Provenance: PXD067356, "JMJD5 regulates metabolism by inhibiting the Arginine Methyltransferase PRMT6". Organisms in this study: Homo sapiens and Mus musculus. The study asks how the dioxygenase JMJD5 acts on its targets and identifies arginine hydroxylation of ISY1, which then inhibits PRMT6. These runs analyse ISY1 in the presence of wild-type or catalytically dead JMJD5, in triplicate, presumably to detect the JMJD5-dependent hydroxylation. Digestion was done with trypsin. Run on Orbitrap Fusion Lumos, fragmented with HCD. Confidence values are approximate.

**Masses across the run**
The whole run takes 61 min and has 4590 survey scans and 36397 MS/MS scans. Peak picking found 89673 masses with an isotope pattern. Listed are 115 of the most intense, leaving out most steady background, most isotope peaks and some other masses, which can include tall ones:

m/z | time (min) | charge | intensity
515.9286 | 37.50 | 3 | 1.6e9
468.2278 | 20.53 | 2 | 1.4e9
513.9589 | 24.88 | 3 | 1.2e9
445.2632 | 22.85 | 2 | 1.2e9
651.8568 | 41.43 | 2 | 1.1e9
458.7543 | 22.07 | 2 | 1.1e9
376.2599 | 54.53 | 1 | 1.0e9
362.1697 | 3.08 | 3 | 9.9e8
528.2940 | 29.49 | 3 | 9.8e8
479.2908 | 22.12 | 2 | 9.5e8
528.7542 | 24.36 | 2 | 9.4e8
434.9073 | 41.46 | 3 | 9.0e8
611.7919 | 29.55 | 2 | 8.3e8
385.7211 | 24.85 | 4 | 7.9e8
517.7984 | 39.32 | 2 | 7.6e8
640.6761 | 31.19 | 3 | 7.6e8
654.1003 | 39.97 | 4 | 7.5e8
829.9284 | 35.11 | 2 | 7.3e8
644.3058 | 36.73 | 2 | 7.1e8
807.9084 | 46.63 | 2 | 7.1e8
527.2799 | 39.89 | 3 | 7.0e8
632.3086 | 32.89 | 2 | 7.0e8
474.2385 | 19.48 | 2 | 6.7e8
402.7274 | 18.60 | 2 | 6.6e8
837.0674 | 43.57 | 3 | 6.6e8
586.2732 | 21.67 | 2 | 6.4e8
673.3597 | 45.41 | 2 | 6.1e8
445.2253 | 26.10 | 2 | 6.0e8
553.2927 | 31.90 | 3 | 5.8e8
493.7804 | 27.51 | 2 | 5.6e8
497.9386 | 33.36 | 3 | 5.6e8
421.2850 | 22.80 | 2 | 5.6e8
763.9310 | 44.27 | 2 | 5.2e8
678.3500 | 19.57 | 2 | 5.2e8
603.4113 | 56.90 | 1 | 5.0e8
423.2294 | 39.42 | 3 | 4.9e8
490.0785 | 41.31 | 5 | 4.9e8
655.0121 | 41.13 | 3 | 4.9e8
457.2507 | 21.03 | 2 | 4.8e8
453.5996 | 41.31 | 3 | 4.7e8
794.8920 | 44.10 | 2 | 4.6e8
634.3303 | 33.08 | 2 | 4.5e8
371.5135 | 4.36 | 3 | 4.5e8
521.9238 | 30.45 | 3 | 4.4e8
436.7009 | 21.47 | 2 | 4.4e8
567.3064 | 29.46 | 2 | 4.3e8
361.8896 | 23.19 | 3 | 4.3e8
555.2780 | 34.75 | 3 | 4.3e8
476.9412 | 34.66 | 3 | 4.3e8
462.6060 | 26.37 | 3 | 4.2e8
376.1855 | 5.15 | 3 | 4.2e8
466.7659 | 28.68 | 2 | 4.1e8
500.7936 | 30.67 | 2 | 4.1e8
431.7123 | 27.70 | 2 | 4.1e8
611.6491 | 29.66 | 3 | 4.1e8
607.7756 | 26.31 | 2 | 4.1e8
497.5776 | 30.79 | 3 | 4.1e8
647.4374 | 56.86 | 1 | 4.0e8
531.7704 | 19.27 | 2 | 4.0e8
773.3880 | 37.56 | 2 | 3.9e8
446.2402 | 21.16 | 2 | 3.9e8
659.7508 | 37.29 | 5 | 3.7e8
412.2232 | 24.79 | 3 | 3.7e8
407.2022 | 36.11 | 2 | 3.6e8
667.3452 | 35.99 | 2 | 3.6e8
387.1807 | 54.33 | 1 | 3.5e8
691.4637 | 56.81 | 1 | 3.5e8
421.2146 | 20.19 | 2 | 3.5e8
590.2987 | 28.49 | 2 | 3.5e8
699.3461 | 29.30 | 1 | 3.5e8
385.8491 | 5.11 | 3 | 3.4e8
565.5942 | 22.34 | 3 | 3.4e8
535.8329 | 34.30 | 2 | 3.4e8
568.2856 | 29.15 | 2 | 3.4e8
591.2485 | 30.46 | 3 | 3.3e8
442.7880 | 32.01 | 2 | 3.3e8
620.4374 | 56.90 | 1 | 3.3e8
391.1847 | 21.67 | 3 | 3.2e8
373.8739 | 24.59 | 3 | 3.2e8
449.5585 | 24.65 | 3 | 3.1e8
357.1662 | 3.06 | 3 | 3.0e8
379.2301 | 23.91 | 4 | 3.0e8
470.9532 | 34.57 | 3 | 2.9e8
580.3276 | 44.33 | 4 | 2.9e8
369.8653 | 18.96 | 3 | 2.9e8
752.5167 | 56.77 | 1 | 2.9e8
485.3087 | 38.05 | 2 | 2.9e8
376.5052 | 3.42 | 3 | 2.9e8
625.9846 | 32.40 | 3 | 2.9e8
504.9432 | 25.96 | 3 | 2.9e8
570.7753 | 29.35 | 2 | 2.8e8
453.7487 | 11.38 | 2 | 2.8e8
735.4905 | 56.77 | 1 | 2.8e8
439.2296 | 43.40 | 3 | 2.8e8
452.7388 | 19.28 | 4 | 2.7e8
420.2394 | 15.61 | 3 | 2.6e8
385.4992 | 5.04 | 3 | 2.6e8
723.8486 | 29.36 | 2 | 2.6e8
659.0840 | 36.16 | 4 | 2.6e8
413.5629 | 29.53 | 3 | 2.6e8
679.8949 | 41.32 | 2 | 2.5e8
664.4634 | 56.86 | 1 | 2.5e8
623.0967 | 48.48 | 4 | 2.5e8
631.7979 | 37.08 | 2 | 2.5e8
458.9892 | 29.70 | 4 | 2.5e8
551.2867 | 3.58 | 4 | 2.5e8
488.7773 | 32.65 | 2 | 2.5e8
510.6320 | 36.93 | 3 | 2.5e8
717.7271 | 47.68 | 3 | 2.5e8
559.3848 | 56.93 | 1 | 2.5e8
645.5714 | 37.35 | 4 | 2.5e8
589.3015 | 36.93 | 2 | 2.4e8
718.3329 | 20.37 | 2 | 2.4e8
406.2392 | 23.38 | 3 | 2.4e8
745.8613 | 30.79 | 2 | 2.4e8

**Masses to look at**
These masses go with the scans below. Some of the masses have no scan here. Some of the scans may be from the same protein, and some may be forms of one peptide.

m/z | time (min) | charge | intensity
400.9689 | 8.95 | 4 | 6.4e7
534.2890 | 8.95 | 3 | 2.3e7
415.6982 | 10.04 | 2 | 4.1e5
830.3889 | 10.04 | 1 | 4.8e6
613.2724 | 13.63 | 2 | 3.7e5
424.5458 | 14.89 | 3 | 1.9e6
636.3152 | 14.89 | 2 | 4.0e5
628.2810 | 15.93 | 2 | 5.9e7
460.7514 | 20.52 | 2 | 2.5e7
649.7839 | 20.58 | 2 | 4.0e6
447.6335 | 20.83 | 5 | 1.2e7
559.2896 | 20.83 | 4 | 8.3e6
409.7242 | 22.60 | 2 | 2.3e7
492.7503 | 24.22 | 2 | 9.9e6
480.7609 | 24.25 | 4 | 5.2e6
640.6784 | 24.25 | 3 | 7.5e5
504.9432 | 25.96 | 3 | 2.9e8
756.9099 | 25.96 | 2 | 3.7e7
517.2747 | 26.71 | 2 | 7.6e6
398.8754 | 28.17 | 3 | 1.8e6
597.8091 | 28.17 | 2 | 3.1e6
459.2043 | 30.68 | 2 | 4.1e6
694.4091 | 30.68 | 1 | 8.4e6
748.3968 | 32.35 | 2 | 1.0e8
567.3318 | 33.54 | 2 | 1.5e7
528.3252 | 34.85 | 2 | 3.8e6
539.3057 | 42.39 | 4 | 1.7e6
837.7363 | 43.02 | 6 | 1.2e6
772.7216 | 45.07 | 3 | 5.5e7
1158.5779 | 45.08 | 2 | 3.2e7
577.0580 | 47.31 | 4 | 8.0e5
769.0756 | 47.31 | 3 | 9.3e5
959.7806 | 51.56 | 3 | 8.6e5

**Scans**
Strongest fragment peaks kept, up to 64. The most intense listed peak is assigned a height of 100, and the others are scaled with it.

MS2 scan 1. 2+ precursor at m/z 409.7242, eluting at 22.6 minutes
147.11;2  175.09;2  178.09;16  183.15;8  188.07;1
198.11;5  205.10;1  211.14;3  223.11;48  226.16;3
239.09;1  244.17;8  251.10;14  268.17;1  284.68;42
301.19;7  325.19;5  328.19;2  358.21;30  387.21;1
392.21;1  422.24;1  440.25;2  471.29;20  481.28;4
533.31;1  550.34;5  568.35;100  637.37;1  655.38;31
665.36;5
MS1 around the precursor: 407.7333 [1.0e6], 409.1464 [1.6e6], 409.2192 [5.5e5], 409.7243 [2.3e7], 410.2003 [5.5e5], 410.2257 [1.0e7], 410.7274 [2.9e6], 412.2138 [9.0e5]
ID: YSPLGGPK
Estimated confidence: fairly high
Explained peaks: 147.11 y1+, 244.17 y2+, 301.19 y3+, 358.21 y4+, 471.29 y5+, 568.35 y6+, 284.68 y6++, 655.38 y7+, 328.19 y7++, 251.10 b2+, 226.16 y2-H2O+, 637.37 y7-H2O+, 223.11 a2+, 183.15 int(PL-CO), 211.14 int(PL), 268.17 int(PLG), 325.19 int(PLGG), 422.24 int(PLGGP)

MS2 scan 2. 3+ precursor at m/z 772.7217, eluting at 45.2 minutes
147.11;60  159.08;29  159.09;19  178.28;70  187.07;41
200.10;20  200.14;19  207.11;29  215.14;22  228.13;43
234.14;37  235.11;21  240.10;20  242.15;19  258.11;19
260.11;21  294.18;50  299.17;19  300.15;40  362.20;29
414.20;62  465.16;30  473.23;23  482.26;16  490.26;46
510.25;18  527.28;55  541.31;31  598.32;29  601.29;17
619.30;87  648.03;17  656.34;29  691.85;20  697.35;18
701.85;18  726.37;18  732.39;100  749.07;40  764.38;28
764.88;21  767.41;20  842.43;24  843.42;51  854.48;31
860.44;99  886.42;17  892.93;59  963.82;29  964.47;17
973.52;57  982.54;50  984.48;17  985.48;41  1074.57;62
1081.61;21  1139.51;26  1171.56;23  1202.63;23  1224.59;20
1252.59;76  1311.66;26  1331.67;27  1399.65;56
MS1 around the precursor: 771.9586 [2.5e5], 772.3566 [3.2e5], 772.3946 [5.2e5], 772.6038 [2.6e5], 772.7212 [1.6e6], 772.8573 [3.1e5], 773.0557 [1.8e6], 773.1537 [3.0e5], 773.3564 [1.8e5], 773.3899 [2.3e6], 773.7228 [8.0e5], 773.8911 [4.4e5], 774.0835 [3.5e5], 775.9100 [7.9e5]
ID: DALNLAQMQEQTLQLEQQSK
Estimated confidence: high
Explained peaks: 147.11 y1+, 234.14 y2+, 362.20 y3+, 490.26 y4+, 619.30 y5+, 732.39 y6+, 860.44 y7+, 973.52 y8+, 1074.57 y9+, 1202.63 y10+, 1331.67 y11+, 187.07 b2+, 300.15 b3+, 414.20 b4+, 527.28 b5+, 598.32 b6+, 726.37 b7+, 985.48 b9+, 473.23 y4-NH3+, 601.29 y5-H2O+, 842.43 y7-H2O+, 843.42 y7-NH3+, 510.25 b5-NH3+, 159.08 a2+, 200.10 int(AQ), 200.14 int(LN-CO), 215.14 int(TL), 228.13 int(LN), 240.10 int(QE-H2O), 242.15 int(LQ), 258.11 int(QE), 260.11 int(QM), 299.17 int(ALN)

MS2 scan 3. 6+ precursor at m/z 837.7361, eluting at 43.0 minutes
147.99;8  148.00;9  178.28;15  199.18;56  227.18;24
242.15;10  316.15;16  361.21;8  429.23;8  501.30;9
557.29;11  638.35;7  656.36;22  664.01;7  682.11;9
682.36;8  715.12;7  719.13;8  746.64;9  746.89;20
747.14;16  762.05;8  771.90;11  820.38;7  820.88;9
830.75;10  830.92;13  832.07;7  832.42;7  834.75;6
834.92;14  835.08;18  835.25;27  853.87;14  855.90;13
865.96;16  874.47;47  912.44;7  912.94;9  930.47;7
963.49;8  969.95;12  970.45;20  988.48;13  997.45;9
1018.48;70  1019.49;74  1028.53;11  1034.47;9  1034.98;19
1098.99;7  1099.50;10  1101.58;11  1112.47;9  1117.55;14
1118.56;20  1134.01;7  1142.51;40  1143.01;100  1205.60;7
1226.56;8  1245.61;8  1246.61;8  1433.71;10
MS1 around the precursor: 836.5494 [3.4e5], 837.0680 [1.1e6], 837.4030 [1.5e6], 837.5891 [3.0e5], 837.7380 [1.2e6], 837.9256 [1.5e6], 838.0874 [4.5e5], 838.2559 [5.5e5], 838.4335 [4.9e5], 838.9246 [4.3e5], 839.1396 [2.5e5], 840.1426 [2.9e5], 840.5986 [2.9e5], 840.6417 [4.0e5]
ID: unassigned

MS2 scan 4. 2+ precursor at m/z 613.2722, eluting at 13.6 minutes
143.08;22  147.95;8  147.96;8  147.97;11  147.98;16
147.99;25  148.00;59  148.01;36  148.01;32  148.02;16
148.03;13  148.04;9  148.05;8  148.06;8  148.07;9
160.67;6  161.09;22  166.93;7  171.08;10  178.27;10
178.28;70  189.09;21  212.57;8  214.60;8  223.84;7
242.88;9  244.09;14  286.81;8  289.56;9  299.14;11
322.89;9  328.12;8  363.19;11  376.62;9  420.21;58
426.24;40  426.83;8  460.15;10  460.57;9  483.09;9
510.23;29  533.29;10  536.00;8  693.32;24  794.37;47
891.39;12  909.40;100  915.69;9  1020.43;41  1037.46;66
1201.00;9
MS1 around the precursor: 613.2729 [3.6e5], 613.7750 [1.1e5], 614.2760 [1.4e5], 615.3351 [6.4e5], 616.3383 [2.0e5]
ID: STQDTC(cam)IGSEK
Estimated confidence: high
Explained peaks: 363.19 y3+, 420.21 y4+, 533.29 y5+, 693.32 y6+, 794.37 y7+, 909.40 y8+, 1037.46 y9+, 189.09 b2+, 891.39 y8-H2O+, 1020.43 y9-NH3+, 510.23 y9-H2O++, 171.08 b2-H2O+, 299.14 b3-H2O+, 161.09 a2+, 244.09 int(QD)

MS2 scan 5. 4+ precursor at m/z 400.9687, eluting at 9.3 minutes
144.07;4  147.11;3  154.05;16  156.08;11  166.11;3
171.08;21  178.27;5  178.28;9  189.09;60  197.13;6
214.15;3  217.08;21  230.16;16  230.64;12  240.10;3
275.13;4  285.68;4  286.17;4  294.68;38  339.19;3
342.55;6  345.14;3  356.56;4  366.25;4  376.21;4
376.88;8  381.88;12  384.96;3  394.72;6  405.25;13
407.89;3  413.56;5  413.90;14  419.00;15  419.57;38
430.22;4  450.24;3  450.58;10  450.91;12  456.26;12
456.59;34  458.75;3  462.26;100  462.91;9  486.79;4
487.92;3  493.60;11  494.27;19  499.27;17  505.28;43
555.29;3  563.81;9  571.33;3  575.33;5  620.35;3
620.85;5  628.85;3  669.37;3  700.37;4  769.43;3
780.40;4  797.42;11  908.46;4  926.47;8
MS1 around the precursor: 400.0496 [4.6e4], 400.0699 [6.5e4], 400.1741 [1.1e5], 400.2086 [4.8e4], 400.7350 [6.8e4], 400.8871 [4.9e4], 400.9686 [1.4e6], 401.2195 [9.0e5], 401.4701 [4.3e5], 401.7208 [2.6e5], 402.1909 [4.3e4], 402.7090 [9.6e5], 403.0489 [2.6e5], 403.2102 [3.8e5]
ID: SEQIRAQAEERRK
Estimated confidence: high
Explained peaks: 147.11 y1+, 230.16 y3++, 294.68 y4++, 394.72 y6++, 458.75 y7++, 494.27 y8++, 381.88 y9+++, 462.26 y11+++, 505.28 y12+++, 217.08 b2+, 345.14 b3+, 571.33 y4-NH3+, 285.68 y4-H2O++, 286.17 y4-NH3++, 700.37 y5-NH3+, 450.24 y7-NH3++, 563.81 y9-NH3++, 620.35 y10-NH3++, 189.09 a2+

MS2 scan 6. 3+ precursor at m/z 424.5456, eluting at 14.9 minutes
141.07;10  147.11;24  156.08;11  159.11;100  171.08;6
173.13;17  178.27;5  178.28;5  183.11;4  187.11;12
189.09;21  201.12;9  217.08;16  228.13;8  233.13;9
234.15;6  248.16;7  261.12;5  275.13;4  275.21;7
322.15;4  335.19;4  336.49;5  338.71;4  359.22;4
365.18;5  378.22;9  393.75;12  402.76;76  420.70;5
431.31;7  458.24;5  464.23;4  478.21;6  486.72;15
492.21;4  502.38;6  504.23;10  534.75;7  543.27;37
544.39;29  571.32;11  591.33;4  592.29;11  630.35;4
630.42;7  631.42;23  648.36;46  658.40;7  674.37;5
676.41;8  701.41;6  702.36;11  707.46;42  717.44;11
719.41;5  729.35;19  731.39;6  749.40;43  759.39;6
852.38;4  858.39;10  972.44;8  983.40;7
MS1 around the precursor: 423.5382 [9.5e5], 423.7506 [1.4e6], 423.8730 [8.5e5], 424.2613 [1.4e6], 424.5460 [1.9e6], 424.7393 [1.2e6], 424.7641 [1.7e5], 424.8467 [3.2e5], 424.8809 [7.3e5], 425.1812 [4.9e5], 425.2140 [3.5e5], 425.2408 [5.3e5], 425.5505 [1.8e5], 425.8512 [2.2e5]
ID: SVLNEHQETSK
Estimated confidence: high
Explained peaks: 147.11 y1+, 234.15 y2+, 335.19 y3+, 464.23 y4+, 592.29 y5+, 729.35 y6+, 365.18 y6++, 858.39 y7+, 972.44 y8+, 486.72 y8++, 543.27 y9++, 187.11 b2+, 420.70 y7-H2O++, 478.21 y8-NH3++, 534.75 y9-NH3++, 159.11 a2+

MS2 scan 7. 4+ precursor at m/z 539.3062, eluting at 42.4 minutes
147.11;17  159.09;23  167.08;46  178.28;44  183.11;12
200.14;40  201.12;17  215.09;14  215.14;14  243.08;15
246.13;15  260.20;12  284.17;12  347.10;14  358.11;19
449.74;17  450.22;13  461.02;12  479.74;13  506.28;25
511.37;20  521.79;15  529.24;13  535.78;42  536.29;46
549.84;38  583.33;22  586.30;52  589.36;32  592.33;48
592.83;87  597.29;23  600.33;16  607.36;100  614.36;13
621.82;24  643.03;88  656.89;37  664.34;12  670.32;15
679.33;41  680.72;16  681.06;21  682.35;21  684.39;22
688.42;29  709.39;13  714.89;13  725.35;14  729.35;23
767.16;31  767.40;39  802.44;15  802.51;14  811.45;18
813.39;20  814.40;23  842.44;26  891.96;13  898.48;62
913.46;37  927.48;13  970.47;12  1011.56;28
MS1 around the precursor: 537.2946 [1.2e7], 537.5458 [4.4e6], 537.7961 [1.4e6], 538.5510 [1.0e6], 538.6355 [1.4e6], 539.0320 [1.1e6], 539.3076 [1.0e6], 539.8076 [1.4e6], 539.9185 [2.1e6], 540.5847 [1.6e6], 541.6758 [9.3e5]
ID: NLSREELVDALRAAVVDRK
Estimated confidence: fairly high
Explained peaks: 147.11 y1+, 549.84 y10++, 607.36 y11++, 656.89 y12++, 643.03 y17+++, 680.72 y18+++, 729.35 b6+, 842.44 b7+, 200.14 a2+, 681.06 y18+++ M+1
Probably co-isolated: EMDAC(cam)LSDIWLHK (3+), giving 284.17 y2+, 583.33 y4+, 811.45 y6+, 898.48 y7+, 1011.56 y8+

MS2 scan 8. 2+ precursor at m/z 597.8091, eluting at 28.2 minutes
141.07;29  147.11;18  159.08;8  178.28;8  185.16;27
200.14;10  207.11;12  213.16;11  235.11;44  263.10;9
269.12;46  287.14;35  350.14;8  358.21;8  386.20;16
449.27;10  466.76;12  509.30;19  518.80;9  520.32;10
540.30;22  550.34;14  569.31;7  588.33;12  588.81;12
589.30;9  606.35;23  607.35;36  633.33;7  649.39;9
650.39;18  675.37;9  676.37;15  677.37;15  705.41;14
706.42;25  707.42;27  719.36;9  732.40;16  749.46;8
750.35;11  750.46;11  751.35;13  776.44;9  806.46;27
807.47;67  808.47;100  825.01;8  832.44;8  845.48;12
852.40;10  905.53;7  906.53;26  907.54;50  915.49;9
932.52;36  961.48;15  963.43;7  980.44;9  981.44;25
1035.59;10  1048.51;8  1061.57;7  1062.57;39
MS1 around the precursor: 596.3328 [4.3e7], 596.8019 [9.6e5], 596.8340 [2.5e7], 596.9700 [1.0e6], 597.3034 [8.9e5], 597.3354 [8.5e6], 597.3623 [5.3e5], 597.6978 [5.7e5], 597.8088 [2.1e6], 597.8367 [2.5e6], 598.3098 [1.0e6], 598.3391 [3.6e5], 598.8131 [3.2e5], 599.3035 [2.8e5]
ID: DFSLVRENSK
Estimated confidence: high
Explained peaks: 147.11 y1+, 633.33 y5+, 732.40 y6+, 845.48 y7+, 932.52 y8+, 466.76 y8++, 540.30 y9++, 263.10 b2+, 350.14 b3+, 961.48 b8+, 1048.51 b9+, 915.49 y8-NH3+, 1061.57 y9-H2O+, 1062.57 y9-NH3+, 235.11 a2+, 588.81 precursor-H2O++, 589.30 precursor-NH3++

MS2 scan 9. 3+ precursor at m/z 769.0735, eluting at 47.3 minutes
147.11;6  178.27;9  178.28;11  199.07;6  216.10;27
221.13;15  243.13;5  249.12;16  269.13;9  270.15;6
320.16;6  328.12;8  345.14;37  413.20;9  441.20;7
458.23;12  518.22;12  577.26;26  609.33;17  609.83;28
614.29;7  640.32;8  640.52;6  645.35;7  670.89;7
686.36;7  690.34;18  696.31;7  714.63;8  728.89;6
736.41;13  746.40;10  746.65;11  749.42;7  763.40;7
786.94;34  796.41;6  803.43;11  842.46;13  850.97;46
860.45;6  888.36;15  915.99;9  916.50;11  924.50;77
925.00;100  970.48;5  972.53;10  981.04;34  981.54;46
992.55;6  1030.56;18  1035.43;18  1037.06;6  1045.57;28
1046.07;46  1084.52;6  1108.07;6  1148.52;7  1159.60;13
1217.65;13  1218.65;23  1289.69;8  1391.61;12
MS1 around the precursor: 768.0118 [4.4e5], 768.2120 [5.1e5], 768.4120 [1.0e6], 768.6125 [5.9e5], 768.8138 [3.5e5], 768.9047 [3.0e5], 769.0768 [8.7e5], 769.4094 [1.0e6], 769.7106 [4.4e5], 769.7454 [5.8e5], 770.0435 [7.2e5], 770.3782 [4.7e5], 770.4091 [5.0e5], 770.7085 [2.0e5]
ID: TNELFQTMQRAQELAQRLK
Estimated confidence: fairly high
Explained peaks: 147.11 y1+, 670.89 y11++, 736.41 y12++, 786.94 y13++, 850.97 y14++, 924.50 y15++, 981.04 y16++, 1045.57 y17++, 216.10 b2+, 345.14 b3+, 458.23 b4+, 842.46 y14-NH3++, 915.99 y15-NH3++, 972.53 y16-NH3++, 1037.06 y17-NH3++, 199.07 b2-NH3+, 328.12 b3-NH3+, 441.20 b4-NH3+, 763.40 precursor-NH3+++, 916.50 y15-NH3++ M+1, 925.00 y15++ M+1, 981.54 y16++ M+1, 1046.07 y17++ M+1
Probably co-isolated: RDENVC(cam)NFLEGGLLIGGSDNK (3+), giving 577.26 y6+, 614.29 b5+, 690.34 y7+, 803.43 y8+, 888.36 b7+, 1030.56 y11+, 1035.43 b8+, 1148.52 b9+, 1159.60 y12+, 1391.61 b12+

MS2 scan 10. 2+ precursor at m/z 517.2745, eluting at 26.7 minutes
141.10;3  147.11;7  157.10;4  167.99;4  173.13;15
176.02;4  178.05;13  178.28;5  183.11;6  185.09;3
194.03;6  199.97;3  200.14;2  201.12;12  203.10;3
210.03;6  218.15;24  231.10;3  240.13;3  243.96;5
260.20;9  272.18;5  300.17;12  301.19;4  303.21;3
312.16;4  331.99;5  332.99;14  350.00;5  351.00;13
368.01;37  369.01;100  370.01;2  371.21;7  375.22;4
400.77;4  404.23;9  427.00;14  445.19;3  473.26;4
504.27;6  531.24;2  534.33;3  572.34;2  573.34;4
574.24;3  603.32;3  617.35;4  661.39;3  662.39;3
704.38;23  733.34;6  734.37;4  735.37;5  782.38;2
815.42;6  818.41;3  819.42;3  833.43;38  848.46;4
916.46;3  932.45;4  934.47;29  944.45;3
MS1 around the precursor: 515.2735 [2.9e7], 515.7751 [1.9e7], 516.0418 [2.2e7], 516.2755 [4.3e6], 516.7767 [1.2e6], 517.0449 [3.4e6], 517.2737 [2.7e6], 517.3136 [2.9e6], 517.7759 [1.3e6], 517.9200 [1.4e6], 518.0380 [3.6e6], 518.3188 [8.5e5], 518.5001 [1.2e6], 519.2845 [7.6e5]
ID: VTESIEDIK
Estimated confidence: high
Explained peaks: 147.11 y1+, 260.20 y2+, 375.22 y3+, 504.27 y4+, 617.35 y5+, 704.38 y6+, 833.43 y7+, 934.47 y8+, 201.12 b2+, 300.17 y5-H2O++, 815.42 y7-H2O+, 916.46 y8-H2O+, 183.11 b2-H2O+, 312.16 b3-H2O+, 173.13 a2+, 445.19 int(SIED)

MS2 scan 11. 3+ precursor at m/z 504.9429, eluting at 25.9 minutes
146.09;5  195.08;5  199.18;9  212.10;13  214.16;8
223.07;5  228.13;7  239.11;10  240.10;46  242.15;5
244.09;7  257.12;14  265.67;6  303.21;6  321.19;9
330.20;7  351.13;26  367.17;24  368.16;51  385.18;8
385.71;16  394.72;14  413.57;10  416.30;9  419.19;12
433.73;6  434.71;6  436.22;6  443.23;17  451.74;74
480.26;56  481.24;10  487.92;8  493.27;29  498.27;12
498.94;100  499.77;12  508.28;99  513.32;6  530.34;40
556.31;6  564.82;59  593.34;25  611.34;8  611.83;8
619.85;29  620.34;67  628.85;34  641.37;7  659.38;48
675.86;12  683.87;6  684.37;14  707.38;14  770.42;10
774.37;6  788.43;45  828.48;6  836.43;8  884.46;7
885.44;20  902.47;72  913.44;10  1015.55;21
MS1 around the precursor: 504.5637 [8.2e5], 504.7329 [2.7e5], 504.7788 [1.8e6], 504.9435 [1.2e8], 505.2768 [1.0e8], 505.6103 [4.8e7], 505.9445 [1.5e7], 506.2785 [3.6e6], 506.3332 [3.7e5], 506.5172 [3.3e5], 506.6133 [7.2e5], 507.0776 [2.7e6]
ID: QQQLLNEENLRK
Estimated confidence: high
Explained peaks: 303.21 y2+, 416.30 y3+, 530.34 y4+, 265.67 y4++, 659.38 y5+, 330.20 y5++, 788.43 y6+, 394.72 y6++, 902.47 y7+, 451.74 y7++, 1015.55 y8+, 508.28 y8++, 564.82 y9++, 628.85 y10++, 257.12 b2+, 385.18 b3+, 498.27 b4+, 513.32 y4-NH3+, 641.37 y5-H2O+, 321.19 y5-H2O++, 770.42 y6-H2O+, 385.71 y6-H2O++, 884.46 y7-H2O+, 885.44 y7-NH3+, 443.23 y7-NH3++, 499.77 y8-NH3++, 556.31 y9-NH3++, 619.85 y10-H2O++, 620.34 y10-NH3++, 684.37 y11-NH3++, 239.11 b2-H2O+, 240.10 b2-NH3+, 367.17 b3-H2O+, 368.16 b3-NH3+, 480.26 b4-H2O+, 481.24 b4-NH3+, 593.34 b5-H2O+, 707.38 b6-H2O+, 836.43 b7-H2O+, 498.94 precursor-H2O+++, 214.16 int(QL-CO), 228.13 int(LN), 242.15 int(QL), 244.09 int(NE)

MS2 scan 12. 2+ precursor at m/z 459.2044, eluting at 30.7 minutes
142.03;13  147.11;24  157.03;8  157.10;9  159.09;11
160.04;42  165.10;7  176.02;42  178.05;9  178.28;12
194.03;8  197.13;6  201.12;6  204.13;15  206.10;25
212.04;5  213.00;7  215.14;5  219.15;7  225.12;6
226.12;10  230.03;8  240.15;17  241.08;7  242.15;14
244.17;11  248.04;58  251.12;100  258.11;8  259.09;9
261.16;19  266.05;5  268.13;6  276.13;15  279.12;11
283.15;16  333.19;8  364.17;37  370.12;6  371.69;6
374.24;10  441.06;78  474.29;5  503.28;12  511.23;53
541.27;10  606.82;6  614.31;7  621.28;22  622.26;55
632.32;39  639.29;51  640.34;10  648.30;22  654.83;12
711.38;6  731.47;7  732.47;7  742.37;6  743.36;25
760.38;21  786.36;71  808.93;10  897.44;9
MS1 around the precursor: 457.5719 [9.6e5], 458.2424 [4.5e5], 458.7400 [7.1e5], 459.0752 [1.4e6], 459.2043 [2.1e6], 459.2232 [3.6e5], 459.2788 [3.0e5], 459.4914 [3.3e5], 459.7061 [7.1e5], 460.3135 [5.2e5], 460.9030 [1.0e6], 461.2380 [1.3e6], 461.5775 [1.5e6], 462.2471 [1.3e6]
ID: MFQFC(cam)GK
Estimated confidence: high
Explained peaks: 147.11 y1+, 204.13 y2+, 364.17 y3+, 511.23 y4+, 639.29 y5+, 786.36 y6+, 279.12 b2+, 622.26 y5-NH3+, 251.12 a2+

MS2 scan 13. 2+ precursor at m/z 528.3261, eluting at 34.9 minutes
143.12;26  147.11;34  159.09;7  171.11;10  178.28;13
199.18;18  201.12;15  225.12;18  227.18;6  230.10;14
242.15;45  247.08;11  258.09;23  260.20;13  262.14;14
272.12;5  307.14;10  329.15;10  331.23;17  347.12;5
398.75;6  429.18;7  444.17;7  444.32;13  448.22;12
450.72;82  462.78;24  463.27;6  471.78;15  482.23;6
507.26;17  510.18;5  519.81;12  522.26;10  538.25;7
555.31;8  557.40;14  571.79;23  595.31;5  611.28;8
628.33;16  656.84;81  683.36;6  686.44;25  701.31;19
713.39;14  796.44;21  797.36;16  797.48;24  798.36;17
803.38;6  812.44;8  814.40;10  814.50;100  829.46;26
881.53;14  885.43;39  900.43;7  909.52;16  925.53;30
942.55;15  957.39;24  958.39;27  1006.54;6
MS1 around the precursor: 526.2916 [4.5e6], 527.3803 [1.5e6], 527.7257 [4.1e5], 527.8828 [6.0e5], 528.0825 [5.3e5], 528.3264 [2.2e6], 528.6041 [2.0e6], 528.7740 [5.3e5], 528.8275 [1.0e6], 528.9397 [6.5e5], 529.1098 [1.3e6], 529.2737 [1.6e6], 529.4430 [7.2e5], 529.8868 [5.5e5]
ID: LQQELLAIK
Estimated confidence: medium
Next best: LQQELLALK (very low)
The I/L forms fit the peaks equally well.
Explained peaks (first sequence): 147.11 y1+, 260.20 y2+, 331.23 y3+, 444.32 y4+, 557.40 y5+, 686.44 y6+, 814.50 y7+, 942.55 y8+, 471.78 y8++, 242.15 b2+, 797.48 y7-NH3+, 398.75 y7-H2O++, 925.53 y8-NH3+, 462.78 y8-H2O++, 463.27 y8-NH3++, 225.12 b2-NH3+, 482.23 b4-NH3+, 595.31 b5-NH3+, 519.81 precursor-NH3++
Probably co-isolated: AVALYFEDK (2+), giving 171.11 b2+, 262.14 y2+, 538.25 y4+, 701.31 y5+, 814.40 y6+, 885.43 y7+

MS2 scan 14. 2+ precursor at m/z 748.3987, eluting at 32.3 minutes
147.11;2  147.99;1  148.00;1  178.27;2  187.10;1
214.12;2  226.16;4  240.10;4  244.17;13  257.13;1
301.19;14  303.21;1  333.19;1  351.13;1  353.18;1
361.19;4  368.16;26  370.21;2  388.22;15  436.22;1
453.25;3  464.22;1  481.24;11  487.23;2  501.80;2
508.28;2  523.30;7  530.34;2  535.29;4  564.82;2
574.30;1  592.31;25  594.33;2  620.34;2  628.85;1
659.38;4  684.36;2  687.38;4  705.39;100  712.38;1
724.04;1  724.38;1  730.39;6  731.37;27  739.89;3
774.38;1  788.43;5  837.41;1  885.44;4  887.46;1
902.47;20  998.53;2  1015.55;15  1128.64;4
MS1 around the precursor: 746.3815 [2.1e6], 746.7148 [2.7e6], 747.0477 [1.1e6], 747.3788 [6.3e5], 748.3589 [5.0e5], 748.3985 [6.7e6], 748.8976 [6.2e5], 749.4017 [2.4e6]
Compared with scan 11, this peptide measures about 17.02 Da lighter. Recurring here: that scan's y4+, y5+, y6+, y7+, y8+, y8++, y9++ and y10++. Shifted by that mass: scan 11's b2+ to 240.10, b3+ to 368.16, b4+ to 481.24.
ID: (pyro)-QQQLLNEENLRK
Estimated confidence: high
Explained peaks: 147.11 y1+, 303.21 y2+, 530.34 y4+, 659.38 y5+, 788.43 y6+, 902.47 y7+, 1015.55 y8+, 508.28 y8++, 1128.64 y9+, 564.82 y9++, 628.85 y10++, 240.10 b2+, 368.16 b3+, 481.24 b4+, 594.33 b5+, 837.41 b7+, 885.44 y7-NH3+, 998.53 y8-NH3+, 620.34 y10-NH3++, 351.13 b3-NH3+, 464.22 b4-NH3+, 453.25 a4+, 739.89 precursor-NH3++, 370.21 int(QQL)

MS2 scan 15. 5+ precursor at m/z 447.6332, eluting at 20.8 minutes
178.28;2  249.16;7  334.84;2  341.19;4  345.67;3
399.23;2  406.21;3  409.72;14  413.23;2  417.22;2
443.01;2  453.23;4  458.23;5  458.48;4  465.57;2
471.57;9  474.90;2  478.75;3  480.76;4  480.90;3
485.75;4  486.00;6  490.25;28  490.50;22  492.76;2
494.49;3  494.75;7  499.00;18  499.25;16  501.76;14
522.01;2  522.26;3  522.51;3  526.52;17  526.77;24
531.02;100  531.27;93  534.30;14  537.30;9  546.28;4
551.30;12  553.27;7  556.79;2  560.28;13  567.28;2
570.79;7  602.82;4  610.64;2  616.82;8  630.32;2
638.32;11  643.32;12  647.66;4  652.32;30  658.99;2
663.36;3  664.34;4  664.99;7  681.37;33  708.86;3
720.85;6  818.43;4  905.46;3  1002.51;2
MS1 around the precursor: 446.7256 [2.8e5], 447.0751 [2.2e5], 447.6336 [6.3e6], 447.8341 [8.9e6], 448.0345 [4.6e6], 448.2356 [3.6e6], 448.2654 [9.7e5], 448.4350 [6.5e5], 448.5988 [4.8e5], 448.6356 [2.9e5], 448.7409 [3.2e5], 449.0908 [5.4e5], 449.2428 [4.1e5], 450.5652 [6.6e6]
ID: IYGGRQRNGVMPSHFSRGSK
Estimated confidence: fairly high
Explained peaks: 534.30 y5+, 681.37 y6+, 341.19 y6++, 818.43 y7+, 409.72 y7++, 905.46 y8+, 453.23 y8++, 567.28 y10++, 501.76 b9++, 334.84 b9+++, 551.30 b10++, 616.82 b11++, 708.86 b13++, 663.36 y6-H2O+, 664.34 y6-NH3+, 492.76 b9-H2O++, 249.16 a2+

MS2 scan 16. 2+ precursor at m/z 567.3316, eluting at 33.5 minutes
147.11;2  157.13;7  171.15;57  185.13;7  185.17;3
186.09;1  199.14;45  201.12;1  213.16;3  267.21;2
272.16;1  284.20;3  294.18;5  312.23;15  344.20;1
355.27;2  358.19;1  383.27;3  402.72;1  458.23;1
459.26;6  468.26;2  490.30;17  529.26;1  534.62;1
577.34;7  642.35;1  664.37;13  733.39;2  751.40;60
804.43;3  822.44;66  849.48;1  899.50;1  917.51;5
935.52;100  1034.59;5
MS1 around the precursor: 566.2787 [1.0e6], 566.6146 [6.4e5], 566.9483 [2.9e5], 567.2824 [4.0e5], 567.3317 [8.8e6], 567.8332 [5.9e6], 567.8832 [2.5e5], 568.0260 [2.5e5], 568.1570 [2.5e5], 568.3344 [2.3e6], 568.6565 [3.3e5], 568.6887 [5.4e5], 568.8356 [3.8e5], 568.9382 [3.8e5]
ID: VVLASSSPVFK
Estimated confidence: high
Explained peaks: 147.11 y1+, 294.18 y2+, 490.30 y4+, 577.34 y5+, 664.37 y6+, 751.40 y7+, 822.44 y8+, 935.52 y9+, 468.26 y9++, 1034.59 y10+, 199.14 b2+, 312.23 b3+, 383.27 b4+, 733.39 y7-H2O+, 804.43 y8-H2O+, 402.72 y8-H2O++, 917.51 y9-H2O+, 459.26 y9-H2O++, 171.15 a2+, 355.27 a4+, 157.13 int(LA-CO), 185.13 int(LA), 185.17 int(VL-CO), 213.16 int(VL), 272.16 int(LAS), 284.20 int(VLA), 344.20 int(PVF)

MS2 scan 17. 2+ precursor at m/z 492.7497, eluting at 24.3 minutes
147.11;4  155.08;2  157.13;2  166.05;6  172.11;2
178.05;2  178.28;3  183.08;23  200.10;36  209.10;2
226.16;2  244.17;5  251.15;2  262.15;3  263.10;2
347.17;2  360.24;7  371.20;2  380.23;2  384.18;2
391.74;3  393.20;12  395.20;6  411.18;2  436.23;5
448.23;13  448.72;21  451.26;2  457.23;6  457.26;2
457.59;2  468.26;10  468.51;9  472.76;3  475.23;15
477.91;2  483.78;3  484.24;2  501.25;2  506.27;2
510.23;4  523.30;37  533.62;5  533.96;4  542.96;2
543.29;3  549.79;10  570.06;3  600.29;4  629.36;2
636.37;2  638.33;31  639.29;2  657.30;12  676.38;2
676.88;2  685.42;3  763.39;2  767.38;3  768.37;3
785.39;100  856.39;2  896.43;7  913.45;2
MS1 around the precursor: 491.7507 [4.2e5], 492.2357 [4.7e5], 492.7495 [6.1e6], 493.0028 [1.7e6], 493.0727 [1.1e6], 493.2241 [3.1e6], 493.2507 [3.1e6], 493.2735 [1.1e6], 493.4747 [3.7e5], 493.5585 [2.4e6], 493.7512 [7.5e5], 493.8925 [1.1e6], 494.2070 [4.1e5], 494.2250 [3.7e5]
ID: AQFDYGRK
Estimated confidence: high
Explained peaks: 147.11 y1+, 360.24 y3+, 523.30 y4+, 262.15 y4++, 638.33 y5+, 785.39 y6+, 393.20 y6++, 913.45 y7+, 457.23 y7++, 200.10 b2+, 347.17 b3+, 506.27 y4-NH3+, 767.38 y6-H2O+, 768.37 y6-NH3+, 896.43 y7-NH3+, 448.23 y7-H2O++, 448.72 y7-NH3++, 183.08 b2-NH3+, 411.18 b7-NH3++, 172.11 a2+, 484.24 precursor-NH3++, 263.10 int(FD)

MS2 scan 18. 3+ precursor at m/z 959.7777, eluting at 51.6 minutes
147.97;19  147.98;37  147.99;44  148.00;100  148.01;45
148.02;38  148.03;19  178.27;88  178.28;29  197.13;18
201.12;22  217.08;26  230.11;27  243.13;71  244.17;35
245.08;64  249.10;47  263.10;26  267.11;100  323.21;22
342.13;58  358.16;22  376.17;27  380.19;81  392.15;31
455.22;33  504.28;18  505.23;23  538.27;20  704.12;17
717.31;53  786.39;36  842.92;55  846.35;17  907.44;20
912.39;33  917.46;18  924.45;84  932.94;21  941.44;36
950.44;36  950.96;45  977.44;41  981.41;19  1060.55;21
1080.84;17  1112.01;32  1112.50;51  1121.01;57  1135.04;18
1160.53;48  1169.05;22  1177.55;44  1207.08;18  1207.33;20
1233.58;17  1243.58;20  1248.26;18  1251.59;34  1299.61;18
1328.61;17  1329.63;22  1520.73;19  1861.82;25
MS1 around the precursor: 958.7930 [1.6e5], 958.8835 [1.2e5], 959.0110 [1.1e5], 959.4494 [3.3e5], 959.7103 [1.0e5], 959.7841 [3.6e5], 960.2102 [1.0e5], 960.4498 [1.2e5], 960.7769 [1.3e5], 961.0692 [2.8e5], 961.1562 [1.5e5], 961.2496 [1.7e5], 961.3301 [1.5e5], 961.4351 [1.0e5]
ID: EHISAENMSLETLRNSSPEDLFDEI via the M+1 peak
Estimated confidence: fairly high
Explained peaks: 376.17 y3+, 977.44 y8+, 267.11 b2+, 380.19 b3+, 538.27 b5+, 912.39 b8+, 1112.50 b10+, 950.44 b17++, 1121.01 b20++, 1177.55 b21++, 243.13 y2-H2O+, 358.16 y3-H2O+, 505.23 y4-H2O+, 249.10 b2-H2O+, 981.41 b9-H2O+, 941.44 b17-H2O++, 1112.01 b20-H2O++, 1169.05 b21-NH3++, 1299.61 b23-H2O++, 342.13 int(PED), 392.15 int(FDE), 455.22 int(PEDL), 717.31 int(PEDLFD)

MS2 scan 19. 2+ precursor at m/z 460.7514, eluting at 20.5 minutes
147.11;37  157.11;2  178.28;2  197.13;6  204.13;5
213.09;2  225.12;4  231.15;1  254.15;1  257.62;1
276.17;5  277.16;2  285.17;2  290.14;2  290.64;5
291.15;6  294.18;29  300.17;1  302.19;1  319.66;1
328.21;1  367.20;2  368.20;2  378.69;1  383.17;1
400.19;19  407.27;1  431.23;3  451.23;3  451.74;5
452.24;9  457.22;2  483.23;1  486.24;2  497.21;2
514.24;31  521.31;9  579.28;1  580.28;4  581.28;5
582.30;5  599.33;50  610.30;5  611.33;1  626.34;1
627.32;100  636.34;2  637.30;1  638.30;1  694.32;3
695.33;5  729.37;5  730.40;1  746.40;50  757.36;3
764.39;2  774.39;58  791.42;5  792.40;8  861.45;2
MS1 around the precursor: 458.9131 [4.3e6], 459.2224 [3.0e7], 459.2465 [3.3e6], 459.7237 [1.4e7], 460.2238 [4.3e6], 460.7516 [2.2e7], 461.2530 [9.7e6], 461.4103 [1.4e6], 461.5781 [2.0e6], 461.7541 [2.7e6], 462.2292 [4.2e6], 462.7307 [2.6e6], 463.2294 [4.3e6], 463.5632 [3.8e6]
ID: RQDGGLFK
Estimated confidence: high
Explained peaks: 147.11 y1+, 294.18 y2+, 407.27 y3+, 521.31 y5+, 636.34 y6+, 764.39 y7+, 285.17 b2+, 400.19 b3+, 457.22 b4+, 514.24 b5+, 257.62 b5++, 627.32 b6+, 774.39 b7+, 276.17 y2-H2O+, 277.16 y2-NH3+, 383.17 b3-NH3+, 497.21 b5-NH3+, 610.30 b6-NH3+, 757.36 b7-NH3+, 378.69 b7-H2O++, 486.24 a5+, 599.33 a6+, 746.40 a7+, 451.74 precursor-H2O++, 452.24 precursor-NH3++

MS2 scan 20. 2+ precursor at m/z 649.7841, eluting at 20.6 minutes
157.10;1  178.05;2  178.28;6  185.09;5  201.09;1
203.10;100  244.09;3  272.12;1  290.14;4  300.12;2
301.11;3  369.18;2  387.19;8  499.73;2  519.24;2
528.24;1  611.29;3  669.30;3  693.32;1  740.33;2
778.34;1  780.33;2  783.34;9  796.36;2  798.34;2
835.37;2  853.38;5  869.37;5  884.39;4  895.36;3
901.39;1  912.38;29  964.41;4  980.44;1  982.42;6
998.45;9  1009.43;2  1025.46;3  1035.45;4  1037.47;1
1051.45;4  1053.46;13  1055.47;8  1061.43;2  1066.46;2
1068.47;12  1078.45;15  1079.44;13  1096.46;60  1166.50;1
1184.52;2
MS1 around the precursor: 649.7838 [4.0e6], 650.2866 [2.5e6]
ID: (carb)-AEGPGRGDEPSPS
Estimated confidence: fairly high
Explained peaks: 203.10 y2+, 290.14 y3+, 387.19 y4+, 998.45 y10+, 499.73 y10++, 1055.47 y11+, 528.24 y11++, 1184.52 y12+, 244.09 b2+, 301.11 b3+, 611.29 b6+, 783.34 b8+, 912.38 b9+, 1009.43 b10+, 1096.46 b11+, 185.09 y2-H2O+, 272.12 y3-H2O+, 369.18 y4-H2O+, 980.44 y10-H2O+, 1037.47 y11-H2O+, 519.24 y11-H2O++, 1166.50 y12-H2O+, 895.36 b9-NH3+, 1078.45 b11-H2O+, 1079.44 b11-NH3+, 884.39 a9+, 1068.47 a11+

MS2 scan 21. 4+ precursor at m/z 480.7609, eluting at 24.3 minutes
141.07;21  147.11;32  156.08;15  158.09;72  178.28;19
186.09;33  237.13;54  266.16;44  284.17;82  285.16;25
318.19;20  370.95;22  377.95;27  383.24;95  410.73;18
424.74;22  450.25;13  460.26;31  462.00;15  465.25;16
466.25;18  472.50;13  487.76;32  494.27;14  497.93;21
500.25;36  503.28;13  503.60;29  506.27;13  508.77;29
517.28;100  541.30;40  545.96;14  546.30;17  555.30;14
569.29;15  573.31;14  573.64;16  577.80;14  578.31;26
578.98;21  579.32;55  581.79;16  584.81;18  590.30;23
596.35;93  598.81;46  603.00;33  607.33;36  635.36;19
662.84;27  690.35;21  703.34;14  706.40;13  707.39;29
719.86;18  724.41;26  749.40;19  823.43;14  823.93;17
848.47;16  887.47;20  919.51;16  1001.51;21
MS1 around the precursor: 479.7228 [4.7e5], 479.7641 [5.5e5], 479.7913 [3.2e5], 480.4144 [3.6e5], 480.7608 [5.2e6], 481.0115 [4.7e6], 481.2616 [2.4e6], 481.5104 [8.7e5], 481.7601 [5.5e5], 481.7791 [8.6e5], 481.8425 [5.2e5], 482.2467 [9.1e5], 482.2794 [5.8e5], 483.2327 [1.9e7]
ID: NAVIRHEVNYQNVVHK
Estimated confidence: high
Explained peaks: 147.11 y1+, 284.17 y2+, 383.24 y3+, 596.35 y5+, 724.41 y6+, 887.47 y7+, 1001.51 y8+, 545.96 y13+++, 578.98 y14+++, 186.09 b2+, 285.16 b3+, 410.73 b7++, 919.51 b8+, 460.26 b8++, 517.28 b9++, 598.81 b10++, 662.84 b11++, 719.86 b12++, 546.30 b14+++, 266.16 y2-H2O+, 579.32 y5-NH3+, 707.39 y6-NH3+, 508.77 b9-NH3++, 590.30 b10-NH3++, 158.09 a2+, 237.13 int(VH), 450.25 int(NVVH)

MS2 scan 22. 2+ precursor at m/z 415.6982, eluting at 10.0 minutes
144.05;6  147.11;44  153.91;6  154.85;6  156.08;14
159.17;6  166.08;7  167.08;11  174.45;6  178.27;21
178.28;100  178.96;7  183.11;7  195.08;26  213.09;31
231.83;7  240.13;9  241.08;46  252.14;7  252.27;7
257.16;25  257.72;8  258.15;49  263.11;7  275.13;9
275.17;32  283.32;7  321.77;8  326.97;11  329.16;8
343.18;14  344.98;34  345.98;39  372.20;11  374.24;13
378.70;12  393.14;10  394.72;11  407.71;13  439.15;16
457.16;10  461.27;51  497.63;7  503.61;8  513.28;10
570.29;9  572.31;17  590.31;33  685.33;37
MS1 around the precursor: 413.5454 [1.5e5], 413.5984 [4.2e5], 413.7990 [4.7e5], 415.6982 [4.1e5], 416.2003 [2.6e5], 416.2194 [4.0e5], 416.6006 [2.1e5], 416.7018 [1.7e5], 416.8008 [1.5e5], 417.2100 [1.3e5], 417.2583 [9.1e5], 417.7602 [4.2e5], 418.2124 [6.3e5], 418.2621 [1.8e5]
ID: (pyro)-QEESVQK
Estimated confidence: high
Explained peaks: 147.11 y1+, 275.17 y2+, 374.24 y3+, 461.27 y4+, 590.31 y5+, 241.08 b2+, 457.16 b4+, 257.16 y2-H2O+, 258.15 y2-NH3+, 572.31 y5-H2O+, 439.15 b4-H2O+, 213.09 a2+

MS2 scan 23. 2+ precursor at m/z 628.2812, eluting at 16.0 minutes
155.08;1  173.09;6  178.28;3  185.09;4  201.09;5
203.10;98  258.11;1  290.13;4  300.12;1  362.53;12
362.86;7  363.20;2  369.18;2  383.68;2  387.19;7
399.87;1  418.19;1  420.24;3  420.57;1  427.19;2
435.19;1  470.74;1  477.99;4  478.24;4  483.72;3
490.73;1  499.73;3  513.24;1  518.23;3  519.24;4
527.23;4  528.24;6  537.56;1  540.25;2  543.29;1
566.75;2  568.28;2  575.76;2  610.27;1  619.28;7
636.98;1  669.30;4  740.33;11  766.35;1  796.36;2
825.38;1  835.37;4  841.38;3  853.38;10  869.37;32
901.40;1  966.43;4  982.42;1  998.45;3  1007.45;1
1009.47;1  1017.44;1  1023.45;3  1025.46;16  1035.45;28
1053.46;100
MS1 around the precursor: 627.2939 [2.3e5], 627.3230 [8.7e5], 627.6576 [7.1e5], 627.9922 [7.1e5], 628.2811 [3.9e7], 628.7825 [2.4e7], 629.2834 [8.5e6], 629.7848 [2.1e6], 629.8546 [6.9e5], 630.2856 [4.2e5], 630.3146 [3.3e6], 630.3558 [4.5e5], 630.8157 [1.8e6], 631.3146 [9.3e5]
Against scan 20, this peptide measures about 43.01 Da lighter. The peaks in common include scan 20's y2+, y3+, y4+, y10+, y10++ and y11++. Moved by the same mass: that scan's b2+ to 201.09, b3+ to 258.11, b6+ to 568.28, b8+ to 740.33, b9+ to 869.37.
ID: AEGPGRGDEPSPS
Estimated confidence: high
Explained peaks: 203.10 y2+, 290.13 y3+, 387.19 y4+, 901.40 y9+, 998.45 y10+, 499.73 y10++, 528.24 y11++, 201.09 b2+, 258.11 b3+, 568.28 b6+, 740.33 b8+, 869.37 b9+, 435.19 b9++, 966.43 b10+, 483.72 b10++, 1053.46 b11+, 527.23 b11++, 575.76 b12++, 185.09 y2-H2O+, 369.18 y4-H2O+, 490.73 y10-H2O++, 519.24 y11-H2O++, 1035.45 b11-H2O+, 518.23 b11-H2O++, 566.75 b12-H2O++, 173.09 a2+, 841.38 a9+, 1025.46 a11+, 619.28 precursor-H2O++, 155.08 int(GP)

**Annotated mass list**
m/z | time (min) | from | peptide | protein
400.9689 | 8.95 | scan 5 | SEQIRAQAEERRK | ATAD3A (or a close relative)
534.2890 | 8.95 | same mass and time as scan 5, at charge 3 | SEQIRAQAEERRK | ATAD3A (or a close relative)
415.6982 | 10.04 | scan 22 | (pyro)-QEESVQK | ATAD3A (or a close relative)
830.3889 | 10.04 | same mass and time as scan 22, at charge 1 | (pyro)-QEESVQK | ATAD3A (or a close relative)
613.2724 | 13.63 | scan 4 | STQDTC(cam)IGSEK | CCDC66
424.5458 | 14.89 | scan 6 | SVLNEHQETSK | CCDC66
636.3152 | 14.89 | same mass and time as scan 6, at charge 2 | SVLNEHQETSK | CCDC66
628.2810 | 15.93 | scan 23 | AEGPGRGDEPSPS | ATAD3A
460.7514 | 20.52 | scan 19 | RQDGGLFK | TCF7L2
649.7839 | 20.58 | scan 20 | (carb)-AEGPGRGDEPSPS | ATAD3A
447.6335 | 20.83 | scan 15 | IYGGRQRNGVMPSHFSRGSK | RPS19
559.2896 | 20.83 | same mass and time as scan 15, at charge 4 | IYGGRQRNGVMPSHFSRGSK | RPS19
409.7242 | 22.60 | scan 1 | YSPLGGPK | -
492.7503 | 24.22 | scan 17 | AQFDYGRK | ATAD3A (or a close relative)
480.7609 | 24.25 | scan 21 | NAVIRHEVNYQNVVHK | ZMYM4
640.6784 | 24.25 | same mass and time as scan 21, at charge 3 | NAVIRHEVNYQNVVHK | ZMYM4
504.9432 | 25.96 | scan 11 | QQQLLNEENLRK | ATAD3A (or a close relative)
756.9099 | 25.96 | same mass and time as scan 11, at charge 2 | QQQLLNEENLRK | ATAD3A (or a close relative)
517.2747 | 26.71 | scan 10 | VTESIEDIK | ZMYM4
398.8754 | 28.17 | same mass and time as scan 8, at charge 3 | DFSLVRENSK | ZMYM4
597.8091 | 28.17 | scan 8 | DFSLVRENSK | ZMYM4
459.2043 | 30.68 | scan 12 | MFQFC(cam)GK | ZMYM4
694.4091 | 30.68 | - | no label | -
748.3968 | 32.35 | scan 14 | (pyro)-QQQLLNEENLRK | ATAD3A (or a close relative)
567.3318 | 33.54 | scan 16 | VVLASSSPVFK | KEAP1
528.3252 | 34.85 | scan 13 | LQQELLAIK (I or L uncertain) | HDAC9 (or a close relative)
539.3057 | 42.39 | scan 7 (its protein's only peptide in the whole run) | NLSREELVDALRAAVVDRK | RPUSD3 (rests on one peptide)
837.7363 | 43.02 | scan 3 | no label | -
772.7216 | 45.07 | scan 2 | DALNLAQMQEQTLQLEQQSK | ATAD3A (or a close relative)
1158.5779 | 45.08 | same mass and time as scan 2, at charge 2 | DALNLAQMQEQTLQLEQQSK | ATAD3A (or a close relative)
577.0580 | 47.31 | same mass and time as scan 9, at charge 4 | TNELFQTMQRAQELAQRLK | CCDC66
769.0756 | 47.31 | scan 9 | TNELFQTMQRAQELAQRLK | CCDC66
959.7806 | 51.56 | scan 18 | EHISAENMSLETLRNSSPEDLFDEI via the M+1 peak | XRCC4

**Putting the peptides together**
- Scans 2, 5, 11, 14, 17, 20, 22 and 23: 6 peptides of ATPase family AAA domain-containing protein 3A (ATAD3A, Q9NVI7). These scans cover residues 73-92, 105-117, 147-165, 507-514 and 574-586 of its 586 residues. 5 of the peptides could also come from a close relative.
- Scans 4, 6 and 9: 3 peptides of Coiled-coil domain-containing protein 66 (CCDC66, A2RUB6). These scans cover residues 56-66, 219-229 and 529-547 of its 948 residues.
- Scans 8, 10, 12 and 21: 4 peptides of Zinc finger MYM-type protein 4 (ZMYM4, Q5VZL5). These scans cover residues 154-163, 450-465, 707-713 and 1027-1035 of its 1548 residues.